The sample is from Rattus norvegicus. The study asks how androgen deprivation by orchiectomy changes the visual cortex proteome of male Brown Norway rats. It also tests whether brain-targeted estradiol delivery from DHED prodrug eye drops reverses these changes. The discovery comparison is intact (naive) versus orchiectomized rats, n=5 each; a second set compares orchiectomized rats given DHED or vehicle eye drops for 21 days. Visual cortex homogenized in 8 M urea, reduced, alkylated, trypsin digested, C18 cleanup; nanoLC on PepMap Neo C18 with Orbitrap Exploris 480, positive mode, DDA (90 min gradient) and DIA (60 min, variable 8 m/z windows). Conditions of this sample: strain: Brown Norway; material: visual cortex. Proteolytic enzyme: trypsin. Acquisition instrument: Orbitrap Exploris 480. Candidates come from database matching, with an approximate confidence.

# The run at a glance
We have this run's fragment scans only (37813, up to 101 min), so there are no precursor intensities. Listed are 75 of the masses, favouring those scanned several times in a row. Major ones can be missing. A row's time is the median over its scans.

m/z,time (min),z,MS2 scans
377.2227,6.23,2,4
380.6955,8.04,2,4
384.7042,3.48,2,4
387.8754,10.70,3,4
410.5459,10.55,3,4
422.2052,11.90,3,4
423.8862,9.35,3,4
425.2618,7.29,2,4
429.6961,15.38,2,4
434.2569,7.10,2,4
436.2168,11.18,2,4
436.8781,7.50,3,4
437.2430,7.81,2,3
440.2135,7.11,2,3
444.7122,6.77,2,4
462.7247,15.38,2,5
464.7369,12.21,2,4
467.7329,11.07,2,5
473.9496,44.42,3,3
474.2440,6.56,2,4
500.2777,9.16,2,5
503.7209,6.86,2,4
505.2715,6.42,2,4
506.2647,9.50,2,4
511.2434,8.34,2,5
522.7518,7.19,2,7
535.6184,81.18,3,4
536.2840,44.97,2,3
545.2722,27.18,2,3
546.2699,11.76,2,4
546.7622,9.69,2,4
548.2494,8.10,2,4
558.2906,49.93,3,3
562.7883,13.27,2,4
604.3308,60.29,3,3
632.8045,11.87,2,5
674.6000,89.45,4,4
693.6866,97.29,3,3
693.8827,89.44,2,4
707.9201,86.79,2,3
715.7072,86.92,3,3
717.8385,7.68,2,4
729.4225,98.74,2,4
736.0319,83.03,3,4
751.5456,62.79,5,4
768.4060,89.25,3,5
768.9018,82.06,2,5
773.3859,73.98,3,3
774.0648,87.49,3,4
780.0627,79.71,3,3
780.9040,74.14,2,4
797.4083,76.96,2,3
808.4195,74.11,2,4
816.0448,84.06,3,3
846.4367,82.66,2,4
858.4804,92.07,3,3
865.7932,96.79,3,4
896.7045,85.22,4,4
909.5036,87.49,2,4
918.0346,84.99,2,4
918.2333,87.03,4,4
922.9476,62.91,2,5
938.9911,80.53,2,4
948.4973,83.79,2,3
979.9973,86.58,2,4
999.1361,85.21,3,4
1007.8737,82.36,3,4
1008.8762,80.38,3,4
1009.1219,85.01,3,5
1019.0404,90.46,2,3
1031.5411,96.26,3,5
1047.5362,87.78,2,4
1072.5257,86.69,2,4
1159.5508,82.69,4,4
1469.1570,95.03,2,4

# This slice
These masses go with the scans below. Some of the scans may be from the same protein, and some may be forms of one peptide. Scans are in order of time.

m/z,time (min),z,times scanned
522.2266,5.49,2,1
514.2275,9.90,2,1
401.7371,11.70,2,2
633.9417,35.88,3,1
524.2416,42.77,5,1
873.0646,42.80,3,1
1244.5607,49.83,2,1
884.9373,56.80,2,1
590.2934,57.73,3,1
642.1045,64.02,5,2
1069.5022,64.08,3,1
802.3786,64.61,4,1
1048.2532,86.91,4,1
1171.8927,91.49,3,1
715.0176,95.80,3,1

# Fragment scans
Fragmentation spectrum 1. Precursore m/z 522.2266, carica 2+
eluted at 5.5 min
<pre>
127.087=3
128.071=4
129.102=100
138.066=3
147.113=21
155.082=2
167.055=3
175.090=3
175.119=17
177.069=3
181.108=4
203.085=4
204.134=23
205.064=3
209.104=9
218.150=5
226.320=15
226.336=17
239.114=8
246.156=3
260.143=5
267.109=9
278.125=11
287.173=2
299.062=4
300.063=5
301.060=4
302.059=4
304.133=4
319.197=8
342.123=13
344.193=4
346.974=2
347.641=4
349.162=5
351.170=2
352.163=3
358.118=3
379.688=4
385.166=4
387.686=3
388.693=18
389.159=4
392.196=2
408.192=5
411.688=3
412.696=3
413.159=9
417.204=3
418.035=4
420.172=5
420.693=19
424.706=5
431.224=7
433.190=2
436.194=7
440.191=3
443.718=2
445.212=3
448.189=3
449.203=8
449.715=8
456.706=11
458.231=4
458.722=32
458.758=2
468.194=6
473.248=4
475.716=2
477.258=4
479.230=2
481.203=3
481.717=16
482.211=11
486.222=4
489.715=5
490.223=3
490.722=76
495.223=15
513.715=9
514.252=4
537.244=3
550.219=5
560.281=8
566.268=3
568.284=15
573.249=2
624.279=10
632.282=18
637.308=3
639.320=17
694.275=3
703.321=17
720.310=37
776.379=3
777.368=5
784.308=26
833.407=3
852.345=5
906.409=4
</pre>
Peak labels:
- y1 +R, 175.119
- y4 +SM[Oxidation]Q, 537.244
- y5 +S, 624.279
- y6 +C[Carbamidomethyl], 784.308
- y7 2+ +K, 456.706
- b2 +MK, 260.143
- b3 +C[Carbamidomethyl], 420.172
- y3-NH3, 433.190
- y4-CH4SO, 473.248
- y5-CH4SO, 560.281
- y5-NH3 2+, 304.133
- y6-CH4SO, 720.310
- y7-CH4SO 2+, 424.706
- y7-NH3 2+, 448.189
- precursor-CH4SO 2+, 490.223
- precursor-NH3 2+, 513.715
Peptide matches:
1. MKC[Carbamidomethyl]SSM[Oxidation]QR: 0.90
Protein: Albumin (Alb, P02770)

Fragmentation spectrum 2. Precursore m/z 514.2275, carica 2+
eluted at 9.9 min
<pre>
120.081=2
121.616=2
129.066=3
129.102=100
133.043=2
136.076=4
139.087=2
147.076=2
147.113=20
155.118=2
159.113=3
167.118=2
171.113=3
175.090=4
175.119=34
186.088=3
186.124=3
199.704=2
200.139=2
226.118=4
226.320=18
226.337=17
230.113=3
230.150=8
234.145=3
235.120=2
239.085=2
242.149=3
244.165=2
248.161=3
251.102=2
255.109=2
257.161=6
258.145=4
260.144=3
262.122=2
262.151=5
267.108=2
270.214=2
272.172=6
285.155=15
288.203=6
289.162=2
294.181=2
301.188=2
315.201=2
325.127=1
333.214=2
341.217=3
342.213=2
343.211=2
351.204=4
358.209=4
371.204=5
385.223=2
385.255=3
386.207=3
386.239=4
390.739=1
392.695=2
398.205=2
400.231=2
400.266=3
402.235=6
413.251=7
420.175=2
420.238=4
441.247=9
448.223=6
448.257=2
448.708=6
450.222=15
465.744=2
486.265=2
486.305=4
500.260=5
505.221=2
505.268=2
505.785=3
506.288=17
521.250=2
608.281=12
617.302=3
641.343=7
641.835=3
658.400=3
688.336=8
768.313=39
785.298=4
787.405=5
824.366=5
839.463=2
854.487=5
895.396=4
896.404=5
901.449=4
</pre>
Relative to scan 1, this peptide measures about 16.00 Da lighter. The peaks in common include scan 1's b2, b3 and y1. Moved by the same mass, divided by the ion's charge: that scan's y4 to 521.250, y5 to 608.281, y6 to 768.313, y7 2+ to 448.708.
Peak labels:
- y1 +R, 175.119
- y4 +SMQ, 521.250
- y5 +S, 608.281
- y6 +C[Carbamidomethyl], 768.313
- y7 +K, 896.404
- y7 2+, 448.708
- b2 +MK, 260.144
- b3 +C[Carbamidomethyl], 420.175
- precursor-H2O 2+, 505.221
- C(cam) immonium, 133.043
Peptide matches:
1. MKC[Carbamidomethyl]SSMQR: 0.98
Protein: Albumin (Alb, P02770)

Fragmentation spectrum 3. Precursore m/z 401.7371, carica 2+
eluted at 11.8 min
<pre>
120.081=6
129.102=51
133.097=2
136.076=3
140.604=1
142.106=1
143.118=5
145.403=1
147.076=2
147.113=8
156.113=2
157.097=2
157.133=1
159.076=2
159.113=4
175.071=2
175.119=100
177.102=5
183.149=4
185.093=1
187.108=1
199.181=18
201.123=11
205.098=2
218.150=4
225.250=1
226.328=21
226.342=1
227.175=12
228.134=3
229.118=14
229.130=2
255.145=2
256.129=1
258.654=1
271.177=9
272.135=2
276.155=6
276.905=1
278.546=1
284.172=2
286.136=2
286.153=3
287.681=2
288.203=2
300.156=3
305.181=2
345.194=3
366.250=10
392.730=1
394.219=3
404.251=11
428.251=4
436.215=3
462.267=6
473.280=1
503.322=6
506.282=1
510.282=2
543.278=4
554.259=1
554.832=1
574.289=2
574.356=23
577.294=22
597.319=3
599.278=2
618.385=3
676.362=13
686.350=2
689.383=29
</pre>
Peak labels:
- y1 +K, 147.113
- y2 +E, 276.155
- y3 +K, 404.251
- y4 +V, 503.322
- y5 +A, 574.356
- y5 2+, 287.681
- y6 +D, 689.383
- y6 2+, 345.194
- b2 +LD, 229.118
- b3 +A, 300.156
- y1-H2O, 129.102
- a2, 201.123
- precursor-H2O 2+, 392.730
- int(AVKE), 428.251
Peptide matches:
1. LDAVKEK: 0.99
Protein: Albumin (Alb, P02770)

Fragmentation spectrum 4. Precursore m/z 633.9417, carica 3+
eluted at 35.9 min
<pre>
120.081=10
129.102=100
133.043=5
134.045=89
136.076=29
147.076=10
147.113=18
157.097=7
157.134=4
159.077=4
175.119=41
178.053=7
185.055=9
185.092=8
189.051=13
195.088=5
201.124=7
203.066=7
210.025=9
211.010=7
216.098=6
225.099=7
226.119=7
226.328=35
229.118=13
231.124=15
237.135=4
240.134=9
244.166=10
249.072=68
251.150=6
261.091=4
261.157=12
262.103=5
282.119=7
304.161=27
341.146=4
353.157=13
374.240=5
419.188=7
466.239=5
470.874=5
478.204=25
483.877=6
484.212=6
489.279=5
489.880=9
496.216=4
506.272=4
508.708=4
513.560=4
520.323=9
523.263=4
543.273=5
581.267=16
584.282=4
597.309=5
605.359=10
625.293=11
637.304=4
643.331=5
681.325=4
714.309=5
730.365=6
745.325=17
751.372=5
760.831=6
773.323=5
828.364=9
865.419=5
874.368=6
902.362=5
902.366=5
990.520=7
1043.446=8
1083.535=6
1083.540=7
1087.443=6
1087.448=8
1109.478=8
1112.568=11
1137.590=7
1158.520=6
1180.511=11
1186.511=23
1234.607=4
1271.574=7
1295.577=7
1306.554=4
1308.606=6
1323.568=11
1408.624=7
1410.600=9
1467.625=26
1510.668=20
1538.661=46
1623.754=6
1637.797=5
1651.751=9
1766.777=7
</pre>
Peak labels:
- y1 +D, 134.045
- y2 +D, 249.072
- y7, 714.309
- b4, 496.216
- b7 +GGY, 773.323
- b8 +E, 902.362
- b9 2+ +N, 508.708
- b10 +A, 1087.443
- b11 +V, 1186.511
- b12 +H, 1323.568
- b13 +S, 1410.600
- b14 +G, 1467.625
- b15 +A, 1538.661
- b16 +L, 1651.751
- b17 +D, 1766.777
- y11-H2O, 1109.478
- b3-H2O, 341.146
- b4-H2O, 478.204
- b12-NH3, 1306.554
- b15-H2O 2+, 760.831
- a2, 203.066
- a7, 745.325
- a8, 874.368
- a11, 1158.520
- a12, 1295.577
- a15, 1510.668
- a16, 1623.754
- int(SGA), 216.098
- int(HSG), 282.119
- int(HSGA), 353.157
- Y immonium, 136.076
Peptide matches:
1. DDKHGGYENAVHSGALDD: 0.99
Protein: T-complex protein 1 subunit alpha (Tcp1, P28480)

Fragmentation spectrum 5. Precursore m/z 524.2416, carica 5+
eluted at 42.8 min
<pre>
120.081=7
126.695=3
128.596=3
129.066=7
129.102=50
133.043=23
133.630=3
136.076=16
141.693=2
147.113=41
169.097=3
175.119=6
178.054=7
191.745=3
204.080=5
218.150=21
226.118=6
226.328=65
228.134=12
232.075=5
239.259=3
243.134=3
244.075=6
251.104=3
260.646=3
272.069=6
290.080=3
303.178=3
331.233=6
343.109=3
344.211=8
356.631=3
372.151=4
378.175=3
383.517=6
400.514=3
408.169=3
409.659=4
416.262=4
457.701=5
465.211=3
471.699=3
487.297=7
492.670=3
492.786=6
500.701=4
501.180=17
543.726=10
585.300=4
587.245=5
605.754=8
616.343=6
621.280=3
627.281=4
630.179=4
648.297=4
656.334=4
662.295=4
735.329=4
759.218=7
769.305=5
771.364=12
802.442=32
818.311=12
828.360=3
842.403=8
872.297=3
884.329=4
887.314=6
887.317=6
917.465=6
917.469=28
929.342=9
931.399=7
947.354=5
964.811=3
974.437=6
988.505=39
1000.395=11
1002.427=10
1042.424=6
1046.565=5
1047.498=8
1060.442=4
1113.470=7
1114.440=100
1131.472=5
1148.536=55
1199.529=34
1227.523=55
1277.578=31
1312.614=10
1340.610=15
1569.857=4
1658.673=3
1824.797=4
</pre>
Peak labels:
- y1 +K, 147.113
- y2 +A, 218.150
- y3 +L, 331.233
- y6 2+ +RAE, 344.211
- y7 +D, 802.442
- y8 +D, 917.469
- y9 +A, 988.505
- y10 +C[Carbamidomethyl], 1148.536
- y10 3+, 383.517
- y11 +E, 1277.578
- y19 2+, 1131.472
- b2 +IN, 228.134
- b7 2+, 471.699
- b9 +GD, 1114.440
- b9 3+, 372.151
- b10 +L, 1227.523
- b11 +L, 1340.610
- b12 2+ +E, 735.329
- y1-H2O, 129.102
- b10-NH3 2+, 605.754
- b11-NH3 2+, 662.295
- a10, 1199.529
- a11, 1312.614
- int(C[Carbamidomethyl]A-CO), 204.080
- int(C[Carbamidomethyl]A), 232.075
- int(LE), 243.134
- int(EC[Carbamidomethyl]-H2O), 272.069
- int(EC[Carbamidomethyl]), 290.080
- C(cam) immonium, 133.043
Peptide matches:
1. INKEC[Carbamidomethyl]C[Carbamidomethyl]HGDLLEC[Carbamidomethyl]ADDRAELAK: 0.99
Protein: Albumin (Alb, P02770)
Apparently also in the isolation window: IGGHGGEYGEEALQR (3+, m/z 524.92): y1 175.119, y2 303.178, y3 416.262, y4 487.297, y5 616.343, b9 828.360

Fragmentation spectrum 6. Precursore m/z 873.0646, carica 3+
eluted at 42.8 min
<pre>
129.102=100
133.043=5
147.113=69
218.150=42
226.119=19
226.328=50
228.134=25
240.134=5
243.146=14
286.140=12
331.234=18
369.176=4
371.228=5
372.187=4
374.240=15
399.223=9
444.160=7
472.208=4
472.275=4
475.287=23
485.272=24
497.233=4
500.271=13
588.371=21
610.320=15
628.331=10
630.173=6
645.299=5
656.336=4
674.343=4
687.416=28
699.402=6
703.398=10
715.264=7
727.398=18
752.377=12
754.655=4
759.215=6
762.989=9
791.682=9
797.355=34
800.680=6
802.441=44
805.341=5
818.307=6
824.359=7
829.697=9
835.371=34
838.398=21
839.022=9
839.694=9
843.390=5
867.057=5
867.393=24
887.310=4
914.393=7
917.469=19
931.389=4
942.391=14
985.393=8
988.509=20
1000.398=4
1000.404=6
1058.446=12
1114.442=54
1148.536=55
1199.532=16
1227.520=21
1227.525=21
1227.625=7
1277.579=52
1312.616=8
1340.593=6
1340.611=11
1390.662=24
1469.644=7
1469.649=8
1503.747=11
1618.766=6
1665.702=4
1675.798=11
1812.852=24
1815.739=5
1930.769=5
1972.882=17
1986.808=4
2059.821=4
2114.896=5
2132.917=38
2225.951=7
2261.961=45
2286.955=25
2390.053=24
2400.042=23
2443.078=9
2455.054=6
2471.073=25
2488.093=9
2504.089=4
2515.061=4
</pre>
Same neutral mass as scan 5, in a different charge state and at about the same time. Recurring here: that scan's y1, y2, y3, y7, y8, y9, y10 and y11.
Peak labels:
- y1 +K, 147.113
- y2 +A, 218.150
- y3 +L, 331.234
- y6 +RAE, 687.416
- y7 +D, 802.441
- y8 +D, 917.469
- y9 +A, 988.509
- y10 +C[Carbamidomethyl], 1148.536
- y11 +E, 1277.579
- y12 +L, 1390.662
- y13 +L, 1503.747
- y13 2+, 752.377
- y14 +D, 1618.766
- y15 +G, 1675.798
- y15 2+, 838.398
- y16 +H, 1812.852
- y17 +C[Carbamidomethyl], 1972.882
- y18 +C[Carbamidomethyl], 2132.917
- y19 +E, 2261.961
- y19 3+, 754.655
- y20 +K, 2390.053
- y20 3+, 797.355
- y21 +N, 2504.089
- y21 3+, 835.371
- b2 +IN, 228.134
- b4 +KE, 485.272
- b5 +C[Carbamidomethyl], 645.299
- b7 +C[Carbamidomethyl]H, 942.391
- b9 +GD, 1114.442
- b10 +L, 1227.525
- b11 +L, 1340.611
- b12 +E, 1469.649
- b15 +C[Carbamidomethyl]AD, 1815.739
- b16 +D, 1930.769
- b19 +RAE, 2286.955
- b20 +L, 2400.042
- b21 +A, 2471.073
- y1-H2O, 129.102
- y18-H2O, 2114.896
- y18-NH3 2+, 1058.446
- a7, 914.393
- a10, 1199.532
- a11, 1312.616
- a21, 2443.078
- precursor-H2O 3+, 867.057
- precursor-NH3 3+, 867.393
- int(NK), 243.146
- int(GDL), 286.140
- int(NKE), 372.187
- int(GDLL), 399.223
- C(cam) immonium, 133.043
Peptide matches:
1. INKEC[Carbamidomethyl]C[Carbamidomethyl]HGDLLEC[Carbamidomethyl]ADDRAELAK: 0.99
Protein: Albumin (Alb, P02770)

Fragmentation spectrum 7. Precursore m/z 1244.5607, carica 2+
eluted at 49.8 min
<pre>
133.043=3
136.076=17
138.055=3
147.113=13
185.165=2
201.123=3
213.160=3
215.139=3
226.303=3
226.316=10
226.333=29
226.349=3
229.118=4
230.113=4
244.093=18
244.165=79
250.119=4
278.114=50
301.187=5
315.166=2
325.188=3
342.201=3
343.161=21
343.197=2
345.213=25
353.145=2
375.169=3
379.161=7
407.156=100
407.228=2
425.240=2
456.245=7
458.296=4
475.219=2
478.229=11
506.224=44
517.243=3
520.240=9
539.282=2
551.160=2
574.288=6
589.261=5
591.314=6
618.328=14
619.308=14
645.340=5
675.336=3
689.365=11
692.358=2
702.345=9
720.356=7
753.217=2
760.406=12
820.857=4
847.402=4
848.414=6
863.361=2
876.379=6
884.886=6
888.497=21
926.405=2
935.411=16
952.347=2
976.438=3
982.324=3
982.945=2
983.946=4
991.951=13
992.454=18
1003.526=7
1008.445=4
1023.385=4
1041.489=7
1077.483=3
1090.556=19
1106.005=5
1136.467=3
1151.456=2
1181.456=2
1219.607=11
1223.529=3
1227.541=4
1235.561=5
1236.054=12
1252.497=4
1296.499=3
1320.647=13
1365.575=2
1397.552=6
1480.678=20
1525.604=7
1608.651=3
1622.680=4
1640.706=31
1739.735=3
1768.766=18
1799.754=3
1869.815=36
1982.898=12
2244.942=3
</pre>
Peak labels:
- y1 +K, 147.113
- y2 +P, 244.165
- y3 +T, 345.213
- y4 +L, 458.296
- y5 +C[Carbamidomethyl], 618.328
- y6 +A, 689.365
- y7 +A, 760.406
- y8 +K, 888.497
- y9 +D, 1003.526
- y10 +S, 1090.556
- y11 +E, 1219.607
- y12 +T, 1320.647
- y13 +C[Carbamidomethyl], 1480.678
- y14 +C[Carbamidomethyl], 1640.706
- y14 2+, 820.857
- y15 +Q, 1768.766
- y15 2+, 884.886
- y16 +T, 1869.815
- y16 2+, 935.411
- y17 +L, 1982.898
- y17 2+, 991.951
- y18 2+ +V, 1041.489
- y19 2+ +E, 1106.005
- b2 +YN, 278.114
- b3 +E, 407.156
- b4 +V, 506.224
- b5 +L, 619.308
- b6 +T, 720.356
- b7 +Q, 848.414
- b8 +C[Carbamidomethyl], 1008.445
- b15, 1799.754
- b19, 2244.942
- y15-NH3 2+, 876.379
- y16-H2O 2+, 926.405
- y17-H2O 2+, 982.945
- b6-H2O, 702.345
- b9-NH3, 1151.456
- b10-NH3, 1252.497
- a2, 250.119
- a3, 379.161
- a4, 478.229
- a5, 591.314
- a6, 692.358
- precursor-H2O 2+, 1235.561
- precursor-NH3 2+, 1236.054
- int(VL-CO), 185.165
- int(EV-CO), 201.123
- int(VL), 213.160
- int(LT), 215.139
- int(EV), 229.118
- int(TQ), 230.113
- int(NE), 244.093
- int(DKA), 315.166
- int(LTQ-H2O), 325.188
- int(EVL), 342.201
- int(NEV), 343.161
- int(LTQ), 343.197
- int(C[Carbamidomethyl]LT), 375.169
- int(NEVL), 456.245
- int(C[Carbamidomethyl]C[Carbamidomethyl]TE), 551.160
- C(cam) immonium, 133.043
- Y immonium, 136.076
- y17 2+ isotope, 992.454
Peptide matches:
1. YNEVLTQC[Carbamidomethyl]C[Carbamidomethyl]TESDKAAC[Carbamidomethyl]LTPK: 0.99
Protein: Albumin (Alb, P02770)

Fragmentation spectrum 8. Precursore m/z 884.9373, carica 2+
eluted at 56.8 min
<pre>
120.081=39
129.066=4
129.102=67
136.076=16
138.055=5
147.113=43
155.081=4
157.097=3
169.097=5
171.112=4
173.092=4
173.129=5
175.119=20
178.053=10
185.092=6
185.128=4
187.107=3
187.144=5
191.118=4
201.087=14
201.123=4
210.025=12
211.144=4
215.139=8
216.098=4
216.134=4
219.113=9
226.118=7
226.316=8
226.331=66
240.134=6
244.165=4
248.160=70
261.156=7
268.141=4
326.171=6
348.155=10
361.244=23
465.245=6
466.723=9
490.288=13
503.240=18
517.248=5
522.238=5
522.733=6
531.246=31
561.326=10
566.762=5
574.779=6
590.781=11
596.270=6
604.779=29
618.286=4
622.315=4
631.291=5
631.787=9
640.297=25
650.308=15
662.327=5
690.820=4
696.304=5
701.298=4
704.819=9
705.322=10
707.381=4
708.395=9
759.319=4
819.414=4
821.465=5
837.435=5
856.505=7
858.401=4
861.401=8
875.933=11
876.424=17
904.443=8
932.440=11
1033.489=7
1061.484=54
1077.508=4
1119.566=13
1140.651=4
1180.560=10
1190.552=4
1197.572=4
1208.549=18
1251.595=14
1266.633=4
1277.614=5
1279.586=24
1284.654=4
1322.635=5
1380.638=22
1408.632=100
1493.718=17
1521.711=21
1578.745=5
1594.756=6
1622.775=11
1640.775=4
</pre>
Peak labels:
- y1 +K, 147.113
- y2 +T, 248.160
- y3 +I, 361.244
- y4 +E, 490.288
- y5 +A, 561.326
- y6 +F, 708.395
- y7 +E, 837.435
- y10 +PNA, 1119.566
- y11 +F, 1266.633
- y14 2+ +SQR, 819.414
- b4, 503.240
- b5 +F, 650.308
- b7 +PN, 861.401
- b8 +A, 932.440
- b8 2+, 466.723
- b9 +E, 1061.484
- b9 2+, 531.246
- b10 +F, 1208.549
- b10 2+, 604.779
- b11 +A, 1279.586
- b11 2+, 640.297
- b12 +E, 1408.632
- b12 2+, 704.819
- b13 +I, 1521.711
- b14 +T, 1622.775
- y1-H2O, 129.102
- b9-H2O 2+, 522.238
- b9-NH3 2+, 522.733
- b10-H2O, 1190.552
- b10-NH3 2+, 596.270
- b11-H2O 2+, 631.291
- b11-NH3 2+, 631.787
- b12-NH3 2+, 696.304
- a5, 622.315
- a8, 904.443
- a9, 1033.489
- a10, 1180.560
- a11, 1251.595
- a12, 1380.638
- a13, 1493.718
- precursor-H2O 2+, 875.933
- precursor-NH3 2+, 876.424
- int(AE-CO), 173.092
- int(IT-CO), 187.144
- int(FA-CO), 191.118
- int(AE), 201.087
- int(IT), 215.139
- int(SQ), 216.098
- int(FA), 219.113
- int(AEF), 348.155
- F immonium, 120.081
- b12 2+ isotope, 705.322
Peptide matches:
1. MSQRFPNAEFAEITK: 0.99
Protein: Albumin (Alb, P02770)

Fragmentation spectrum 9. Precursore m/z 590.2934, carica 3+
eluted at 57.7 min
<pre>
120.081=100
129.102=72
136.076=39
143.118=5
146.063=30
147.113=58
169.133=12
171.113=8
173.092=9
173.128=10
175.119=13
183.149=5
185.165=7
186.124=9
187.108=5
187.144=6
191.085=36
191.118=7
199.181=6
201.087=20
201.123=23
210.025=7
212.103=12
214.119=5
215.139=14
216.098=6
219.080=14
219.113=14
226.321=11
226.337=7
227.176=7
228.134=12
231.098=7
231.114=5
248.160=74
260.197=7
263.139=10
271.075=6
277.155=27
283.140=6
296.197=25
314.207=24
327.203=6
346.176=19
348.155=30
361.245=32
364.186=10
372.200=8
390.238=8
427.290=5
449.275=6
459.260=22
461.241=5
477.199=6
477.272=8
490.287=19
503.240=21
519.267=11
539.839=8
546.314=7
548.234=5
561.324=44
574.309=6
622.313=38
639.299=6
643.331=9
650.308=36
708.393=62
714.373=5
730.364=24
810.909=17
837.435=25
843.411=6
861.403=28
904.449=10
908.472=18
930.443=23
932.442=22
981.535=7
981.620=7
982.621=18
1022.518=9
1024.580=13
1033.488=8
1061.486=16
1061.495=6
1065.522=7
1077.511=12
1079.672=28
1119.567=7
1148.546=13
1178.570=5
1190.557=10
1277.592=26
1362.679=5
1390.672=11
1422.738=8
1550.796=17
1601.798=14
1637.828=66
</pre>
Same neutral mass as scan 8, in a different charge state. The peaks in common include that scan's y1, y2, y3, y4, y5, y6, y7 and y10.
Peak labels:
- y1 +K, 147.113
- y2 +T, 248.160
- y3 +I, 361.245
- y4 +E, 490.287
- y5 +A, 561.324
- y6 +F, 708.393
- y7 +E, 837.435
- y8 +A, 908.472
- y9 +N, 1022.518
- y10 +P, 1119.567
- y12 +RF, 1422.738
- y13 +Q, 1550.796
- y14 +S, 1637.828
- b2 +MS, 219.080
- b4 +QR, 503.240
- b5 +F, 650.308
- b7 +PN, 861.403
- b8 +A, 932.442
- b9 +E, 1061.486
- y1-H2O, 129.102
- y14-NH3 2+, 810.909
- a2, 191.085
- a5, 622.313
- a8, 904.449
- a9, 1033.488
- int(AE-CO), 173.092
- int(IT-CO), 187.144
- int(FA-CO), 191.118
- int(AE), 201.087
- int(PN), 212.103
- int(IT), 215.139
- int(SQ), 216.098
- int(FA), 219.113
- int(PNA), 283.140
- int(AEF), 348.155
- int(SQR), 372.200
- int(FAEI), 461.241
- int(EFAE), 477.199
- int(SQRF), 519.267
- F immonium, 120.081
Peptide matches:
1. MSQRFPNAEFAEITK: 0.99
Protein: Albumin (Alb, P02770)

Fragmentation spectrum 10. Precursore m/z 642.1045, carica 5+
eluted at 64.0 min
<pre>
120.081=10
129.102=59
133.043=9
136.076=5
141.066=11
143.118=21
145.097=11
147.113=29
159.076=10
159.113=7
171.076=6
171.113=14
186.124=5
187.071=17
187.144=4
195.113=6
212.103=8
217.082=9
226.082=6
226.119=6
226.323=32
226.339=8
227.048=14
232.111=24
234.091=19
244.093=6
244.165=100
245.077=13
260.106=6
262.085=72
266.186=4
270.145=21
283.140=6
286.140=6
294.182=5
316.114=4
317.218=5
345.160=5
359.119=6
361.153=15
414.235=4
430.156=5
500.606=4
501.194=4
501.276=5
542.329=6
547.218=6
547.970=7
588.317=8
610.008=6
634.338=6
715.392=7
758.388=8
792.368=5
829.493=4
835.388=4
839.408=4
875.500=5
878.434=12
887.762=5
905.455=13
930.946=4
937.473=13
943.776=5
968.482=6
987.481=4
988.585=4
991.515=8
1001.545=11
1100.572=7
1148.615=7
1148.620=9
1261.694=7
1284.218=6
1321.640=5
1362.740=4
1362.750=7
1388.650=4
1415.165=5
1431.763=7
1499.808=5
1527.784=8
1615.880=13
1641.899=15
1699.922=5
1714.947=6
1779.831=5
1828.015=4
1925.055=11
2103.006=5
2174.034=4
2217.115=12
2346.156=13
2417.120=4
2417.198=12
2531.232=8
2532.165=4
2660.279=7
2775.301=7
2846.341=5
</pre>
Peak labels:
- y1 +K, 147.113
- y2 +P, 244.165
- y5 +C[Carbamidomethyl]AI, 588.317
- y7 +KL, 829.493
- y9 +GD, 1001.545
- y9 2+, 501.276
- y10 +F, 1148.615
- y11 +L, 1261.694
- y12 +T, 1362.750
- y13 +H, 1499.808
- y13 3+, 500.606
- y15 +SI, 1699.922
- y16 +K, 1828.015
- y16 3+, 610.008
- y19 +NC[Carbamidomethyl]D, 2217.115
- y20 +E, 2346.156
- y21 +A, 2417.198
- y22 +N, 2531.232
- y23 +E, 2660.279
- y24 +D, 2775.301
- y25 +A, 2846.341
- b2 +TC[Carbamidomethyl], 262.085
- b3 +V, 361.153
- b5 +AD, 547.218
- y1-H2O, 129.102
- y23-H2O 2+, 1321.640
- y25-NH3 2+, 1415.165
- a2, 234.091
- int(VAD), 286.140
- int(ADE), 316.114
- int(LC[Carbamidomethyl]A), 345.160
- int(DEN), 359.119
- int(GDKL), 414.235
- int(ADEN), 430.156
- F immonium, 120.081
- C(cam) immonium, 133.043
Peptide matches:
1. TC[Carbamidomethyl]VADENAENC[Carbamidomethyl]DKSIHTLFGDKLC[Carbamidomethyl]AIPK: 0.99
Protein: Albumin (Alb, P02770)

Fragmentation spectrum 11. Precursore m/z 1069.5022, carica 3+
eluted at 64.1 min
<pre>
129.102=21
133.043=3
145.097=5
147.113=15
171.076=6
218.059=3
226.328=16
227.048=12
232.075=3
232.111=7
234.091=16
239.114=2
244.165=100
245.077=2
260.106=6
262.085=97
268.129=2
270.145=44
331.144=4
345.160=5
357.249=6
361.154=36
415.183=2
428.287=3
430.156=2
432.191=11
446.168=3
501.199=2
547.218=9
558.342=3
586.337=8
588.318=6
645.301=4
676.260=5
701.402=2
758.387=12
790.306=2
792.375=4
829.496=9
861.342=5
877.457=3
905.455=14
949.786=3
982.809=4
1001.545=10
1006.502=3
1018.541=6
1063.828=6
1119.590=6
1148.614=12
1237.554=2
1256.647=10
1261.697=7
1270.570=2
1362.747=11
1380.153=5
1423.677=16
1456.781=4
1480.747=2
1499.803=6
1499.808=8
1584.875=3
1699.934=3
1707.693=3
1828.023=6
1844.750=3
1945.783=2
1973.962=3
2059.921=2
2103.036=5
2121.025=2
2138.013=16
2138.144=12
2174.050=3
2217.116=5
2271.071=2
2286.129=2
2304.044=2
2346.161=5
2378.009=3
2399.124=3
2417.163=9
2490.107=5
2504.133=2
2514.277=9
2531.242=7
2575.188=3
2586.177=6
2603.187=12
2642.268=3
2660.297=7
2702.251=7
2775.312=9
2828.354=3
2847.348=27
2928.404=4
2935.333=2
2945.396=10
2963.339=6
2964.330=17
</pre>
The same neutral mass as scan 10, at another charge and at about the same time. Recurring here: scan 10's y13, y15, y16, y19, y20, y22, y23 and y24.
Peak labels:
- y1 +K, 147.113
- y2 +P, 244.165
- y3 +I, 357.249
- y4 +A, 428.287
- y5 +C[Carbamidomethyl], 588.318
- y6 +L, 701.402
- y7 +K, 829.496
- y9 +GD, 1001.545
- y10 +F, 1148.614
- y11 +L, 1261.697
- y12 +T, 1362.747
- y13 +H, 1499.803
- y15 +SI, 1699.934
- y16 +K, 1828.023
- y19 +NC[Carbamidomethyl]D, 2217.116
- y20 +E, 2346.161
- y22 +NA, 2531.242
- y23 +E, 2660.297
- y24 +D, 2775.312
- y25 2+ +A, 1423.677
- y26 +V, 2945.396
- b2 +TC[Carbamidomethyl], 262.085
- b3 +V, 361.154
- b4 +A, 432.191
- b5 +D, 547.218
- b6 +E, 676.260
- b7 +N, 790.306
- b8 +A, 861.342
- b15, 1707.693
- b16 +H, 1844.750
- b21, 2378.009
- b26, 2963.339
- y1-H2O, 129.102
- y23-H2O, 2642.268
- y25-H2O, 2828.354
- y26-NH3, 2928.404
- a2, 234.091
- a26, 2935.333
- precursor-NH3 3+, 1063.828
- int(C[Carbamidomethyl]A), 232.075
- int(C[Carbamidomethyl]V-CO), 232.111
- int(HT), 239.114
- int(DE), 245.077
- int(C[Carbamidomethyl]V), 260.106
- int(C[Carbamidomethyl]VA), 331.144
- int(LC[Carbamidomethyl]A), 345.160
- int(VADE), 415.183
- int(ADEN), 430.156
- int(C[Carbamidomethyl]VAD), 446.168
- C(cam) immonium, 133.043
- b26 isotope, 2964.330
Peptide matches:
1. TC[Carbamidomethyl]VADENAENC[Carbamidomethyl]DKSIHTLFGDKLC[Carbamidomethyl]AIPK: 0.99
Protein: Albumin (Alb, P02770)

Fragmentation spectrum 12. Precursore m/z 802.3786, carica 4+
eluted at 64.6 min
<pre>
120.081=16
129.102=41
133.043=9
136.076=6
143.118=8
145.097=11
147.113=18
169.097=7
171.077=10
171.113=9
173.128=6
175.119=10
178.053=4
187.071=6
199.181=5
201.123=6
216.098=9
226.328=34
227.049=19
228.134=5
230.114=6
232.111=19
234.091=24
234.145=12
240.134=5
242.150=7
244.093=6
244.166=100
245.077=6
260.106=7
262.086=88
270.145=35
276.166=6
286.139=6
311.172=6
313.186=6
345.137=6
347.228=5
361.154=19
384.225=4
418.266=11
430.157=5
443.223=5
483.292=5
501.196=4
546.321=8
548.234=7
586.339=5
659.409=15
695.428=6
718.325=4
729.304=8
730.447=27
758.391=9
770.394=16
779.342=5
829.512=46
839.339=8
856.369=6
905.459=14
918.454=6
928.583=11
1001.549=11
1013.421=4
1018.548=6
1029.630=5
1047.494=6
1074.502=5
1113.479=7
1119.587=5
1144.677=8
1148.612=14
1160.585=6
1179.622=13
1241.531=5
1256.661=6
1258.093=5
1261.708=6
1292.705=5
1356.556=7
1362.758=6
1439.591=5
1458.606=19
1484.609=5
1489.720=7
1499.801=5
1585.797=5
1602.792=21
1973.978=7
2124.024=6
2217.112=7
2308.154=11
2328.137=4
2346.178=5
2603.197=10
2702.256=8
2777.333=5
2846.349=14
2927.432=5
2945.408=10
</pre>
The same neutral mass as scan 11, in a different charge state. Recurring here: scan 11's y9, y10, y11, y12, y13, y19, y20 and y26.
Peak labels:
- y1 +K, 147.113
- y2 +P, 244.166
- y9, 1001.549
- y10 +F, 1148.612
- y11 +L, 1261.708
- y12 +T, 1362.758
- y13 +H, 1499.801
- y19, 2217.112
- y20 +E, 2346.178
- y25, 2846.349
- y26 +V, 2945.408
- b2 +TC[Carbamidomethyl], 262.086
- b3 +V, 361.154
- y1-H2O, 129.102
- y20-H2O, 2328.137
- y26-H2O, 2927.432
- a2, 234.091
- int(VAD), 286.139
- int(ADEN), 430.157
- F immonium, 120.081
- C(cam) immonium, 133.043
Peptide matches:
1. TC[Carbamidomethyl]VADENAENC[Carbamidomethyl]DKSIHTLFGDKLC[Carbamidomethyl]AIPK: 0.90
Protein: Albumin (Alb, P02770)
Apparently also in the isolation window: QQNSHGGFSSTQDTVVALQALSK (3+, m/z 801.74): y2 234.145, y3 347.228, y4 418.266, y5 546.321, y6 659.409, y7 730.447, y8 829.512, b8 856.369, y9 928.583, y10 1029.630

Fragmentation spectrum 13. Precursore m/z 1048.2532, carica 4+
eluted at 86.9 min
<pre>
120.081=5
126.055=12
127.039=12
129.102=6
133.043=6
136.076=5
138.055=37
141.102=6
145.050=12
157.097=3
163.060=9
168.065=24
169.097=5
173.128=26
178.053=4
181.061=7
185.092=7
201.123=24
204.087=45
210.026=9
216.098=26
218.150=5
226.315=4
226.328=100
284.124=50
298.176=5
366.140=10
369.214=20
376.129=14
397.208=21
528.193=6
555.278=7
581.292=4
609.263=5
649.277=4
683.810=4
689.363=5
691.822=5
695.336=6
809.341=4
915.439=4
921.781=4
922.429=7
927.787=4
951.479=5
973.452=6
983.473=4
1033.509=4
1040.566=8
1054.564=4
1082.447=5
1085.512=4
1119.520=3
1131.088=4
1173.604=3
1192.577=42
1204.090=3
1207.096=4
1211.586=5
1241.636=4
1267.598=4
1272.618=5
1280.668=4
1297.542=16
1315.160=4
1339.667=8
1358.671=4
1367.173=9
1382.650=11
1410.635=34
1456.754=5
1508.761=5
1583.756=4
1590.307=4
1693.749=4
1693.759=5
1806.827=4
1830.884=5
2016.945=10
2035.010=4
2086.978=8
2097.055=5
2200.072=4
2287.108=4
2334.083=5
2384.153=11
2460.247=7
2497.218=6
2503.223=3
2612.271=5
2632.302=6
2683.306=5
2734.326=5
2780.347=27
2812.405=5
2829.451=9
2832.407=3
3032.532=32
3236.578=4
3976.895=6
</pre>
Peak labels:
- y2 +AK, 218.150
- y5 +YAE, 581.292
- y6 +N, 695.336
- y8 +C[Carbamidomethyl]K, 983.473
- y10 +EV, 1211.586
- y11 +K, 1339.667
- y13 +ED, 1583.756
- y15 2+ +FV, 915.439
- y18 +AAD, 2086.978
- y19 +I, 2200.072
- y20 +S, 2287.108
- y21 +P, 2384.153
- y21 2+, 1192.577
- y22 +L, 2497.218
- y23 +D, 2612.271
- y24 +A, 2683.306
- y25 +P, 2780.347
- b2 +SQ, 216.098
- b3 +C[Carbamidomethyl], 376.129
- b11, 1297.542
- b11 2+, 649.277
- b12 +I, 1410.635
- b15 +PAD, 1693.749
- b16 +L, 1806.827
- y1-H2O, 129.102
- y2-NH3, 201.123
- int(PAD), 284.124
- int(LPS), 298.176
- int(PSIA), 369.214
- int(IPAD), 397.208
- int(PSIAAD), 555.278
- F immonium, 120.081
- C(cam) immonium, 133.043
- Y immonium, 136.076
Peptide matches:
1. SQC[Carbamidomethyl]LAEIEHDNIPADLPSIAADFVEDKEVC[Carbamidomethyl]KNYAEAK: 0.90
Protein: Albumin (Alb, P02770)

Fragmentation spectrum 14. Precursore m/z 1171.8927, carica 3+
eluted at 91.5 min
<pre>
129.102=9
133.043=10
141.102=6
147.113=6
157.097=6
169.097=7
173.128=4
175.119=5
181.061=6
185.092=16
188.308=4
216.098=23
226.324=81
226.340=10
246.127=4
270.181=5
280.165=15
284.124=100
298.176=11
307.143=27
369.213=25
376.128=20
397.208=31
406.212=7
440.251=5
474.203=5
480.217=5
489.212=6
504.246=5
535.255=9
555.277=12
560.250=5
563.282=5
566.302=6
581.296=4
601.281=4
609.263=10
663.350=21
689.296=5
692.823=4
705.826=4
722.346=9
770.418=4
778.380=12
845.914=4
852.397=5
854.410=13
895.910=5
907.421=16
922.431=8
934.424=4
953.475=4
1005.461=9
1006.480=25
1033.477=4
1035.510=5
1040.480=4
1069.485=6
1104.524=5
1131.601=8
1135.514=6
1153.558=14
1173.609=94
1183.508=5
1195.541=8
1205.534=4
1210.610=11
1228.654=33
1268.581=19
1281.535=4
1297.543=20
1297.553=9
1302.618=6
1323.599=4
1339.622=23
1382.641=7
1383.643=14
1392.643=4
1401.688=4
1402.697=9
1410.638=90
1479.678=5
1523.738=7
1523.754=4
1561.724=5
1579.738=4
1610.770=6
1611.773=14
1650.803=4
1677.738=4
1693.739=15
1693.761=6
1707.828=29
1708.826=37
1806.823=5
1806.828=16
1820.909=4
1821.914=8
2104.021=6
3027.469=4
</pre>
Compared with scan 13, this peptide measures about 676.33 Da lighter. The peaks in common include that scan's b2, b3, b11, b12, b15 and b16. Shifted by that mass: that scan's y8 to 307.143 (y2 here), y10 to 535.255 (y4 here), y11 to 663.350 (y5 here), y13 to 907.421 (y7 here), y19 to 1523.738 (y13 here).
Peak labels:
- y1 +K, 147.113
- y2 +C[Carbamidomethyl], 307.143
- y3 +V, 406.212
- y4 +E, 535.255
- y5 +K, 663.350
- y6 +D, 778.380
- y7 +E, 907.421
- y8 +V, 1006.480
- y9 +F, 1153.558
- y10 +D, 1268.581
- y11 +A, 1339.622
- y13 +IA, 1523.738
- y14 +S, 1610.770
- y15 +P, 1707.828
- y15 2+, 854.410
- y16 +L, 1820.909
- b2 +SQ, 216.098
- b3 +C[Carbamidomethyl], 376.128
- b4 +L, 489.212
- b5 +A, 560.250
- b6 +E, 689.296
- b10, 1183.508
- b11 +N, 1297.553
- b12 +I, 1410.638
- b12 2+, 705.826
- b15 +PAD, 1693.739
- b16 +L, 1806.828
- b19 +PSI, 2104.021
- y1-H2O, 129.102
- y15-NH3 2+, 845.914
- a12, 1382.641
- int(LPS-H2O), 280.165
- int(PAD), 284.124
- int(LPS), 298.176
- int(PSIA), 369.213
- int(IPAD), 397.208
- int(PSIAA), 440.251
- int(C[Carbamidomethyl]LAE), 474.203
- int(HDNI), 480.217
- int(PSIAAD), 555.277
- int(PADLPS), 581.296
- C(cam) immonium, 133.043
- y15 isotope, 1708.826
- y16 isotope, 1821.914
Peptide matches:
1. SQC[Carbamidomethyl]LAEIEHDNIPADLPSIAADFVEDKEVC[Carbamidomethyl]K: 0.99
Protein: Albumin (Alb, P02770)

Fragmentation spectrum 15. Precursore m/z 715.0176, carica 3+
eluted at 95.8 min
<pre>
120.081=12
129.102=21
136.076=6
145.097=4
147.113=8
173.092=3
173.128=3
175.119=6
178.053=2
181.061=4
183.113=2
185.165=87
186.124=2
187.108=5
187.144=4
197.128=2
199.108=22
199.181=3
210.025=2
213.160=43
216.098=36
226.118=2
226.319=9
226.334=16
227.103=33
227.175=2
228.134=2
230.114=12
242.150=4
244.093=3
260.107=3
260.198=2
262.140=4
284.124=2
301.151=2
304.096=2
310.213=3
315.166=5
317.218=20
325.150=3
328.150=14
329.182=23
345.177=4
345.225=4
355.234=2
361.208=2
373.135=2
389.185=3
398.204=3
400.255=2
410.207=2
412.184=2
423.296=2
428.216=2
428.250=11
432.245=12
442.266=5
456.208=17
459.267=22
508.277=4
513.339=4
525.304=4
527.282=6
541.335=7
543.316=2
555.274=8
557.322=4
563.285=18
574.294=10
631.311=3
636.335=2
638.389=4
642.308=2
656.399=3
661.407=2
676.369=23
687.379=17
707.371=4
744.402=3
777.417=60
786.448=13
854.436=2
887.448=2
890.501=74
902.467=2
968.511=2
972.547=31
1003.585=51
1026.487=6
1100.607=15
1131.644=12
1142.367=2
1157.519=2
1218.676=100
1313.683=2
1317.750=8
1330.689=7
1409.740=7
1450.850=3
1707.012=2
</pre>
Peak labels:
- y1 +K, 147.113
- y2 +D, 262.140
- y3 +V, 361.208
- y4 +F, 508.277
- y5 +Q, 636.335
- y6 +A, 707.371
- y7 +F, 854.436
- y9 +GD, 1026.487
- y10 +M, 1157.519
- b2 +AT, 173.092
- b8, 887.448
- y1-H2O, 129.102
- b3-H2O, 284.124
- b9-H2O, 968.511
- a2, 145.097
- F immonium, 120.081
Peptide matches:
1. ATEDQLKTVMGDFAQFVDK: 0.90
Protein: Albumin (Alb, P02770)

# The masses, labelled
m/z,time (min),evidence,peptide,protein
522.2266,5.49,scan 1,MKC[Carbamidomethyl]SSM[Oxidation]QR,Alb
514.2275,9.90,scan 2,MKC[Carbamidomethyl]SSMQR,Alb
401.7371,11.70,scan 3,LDAVKEK,Alb
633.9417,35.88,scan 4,DDKHGGYENAVHSGALDD,Tcp1
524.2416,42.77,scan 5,INKEC[Carbamidomethyl]C[Carbamidomethyl]HGDLLEC[Carbamidomethyl]ADDRAELAK,Alb
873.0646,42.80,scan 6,INKEC[Carbamidomethyl]C[Carbamidomethyl]HGDLLEC[Carbamidomethyl]ADDRAELAK,Alb
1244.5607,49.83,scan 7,YNEVLTQC[Carbamidomethyl]C[Carbamidomethyl]TESDKAAC[Carbamidomethyl]LTPK,Alb
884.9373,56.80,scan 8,MSQRFPNAEFAEITK,Alb
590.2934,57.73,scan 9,MSQRFPNAEFAEITK,Alb
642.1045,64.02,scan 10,TC[Carbamidomethyl]VADENAENC[Carbamidomethyl]DKSIHTLFGDKLC[Carbamidomethyl]AIPK,Alb
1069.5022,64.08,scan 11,TC[Carbamidomethyl]VADENAENC[Carbamidomethyl]DKSIHTLFGDKLC[Carbamidomethyl]AIPK,Alb
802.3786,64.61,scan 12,TC[Carbamidomethyl]VADENAENC[Carbamidomethyl]DKSIHTLFGDKLC[Carbamidomethyl]AIPK,Alb
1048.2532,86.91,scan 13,SQC[Carbamidomethyl]LAEIEHDNIPADLPSIAADFVEDKEVC[Carbamidomethyl]KNYAEAK,Alb
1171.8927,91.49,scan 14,SQC[Carbamidomethyl]LAEIEHDNIPADLPSIAADFVEDKEVC[Carbamidomethyl]K,Alb
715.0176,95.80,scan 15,ATEDQLKTVMGDFAQFVDK,Alb

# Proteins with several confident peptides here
- Scans 1, 2, 3, 5, 6, 7, 8, 9, 10, 11, 12, 13, 14 and 15: 9 peptides of Albumin (Alb, P02770). These scans cover residues 76-103, 185-212, 222-229, 243-257, 265-286, 311-347 and 563-581 of its 608 residues.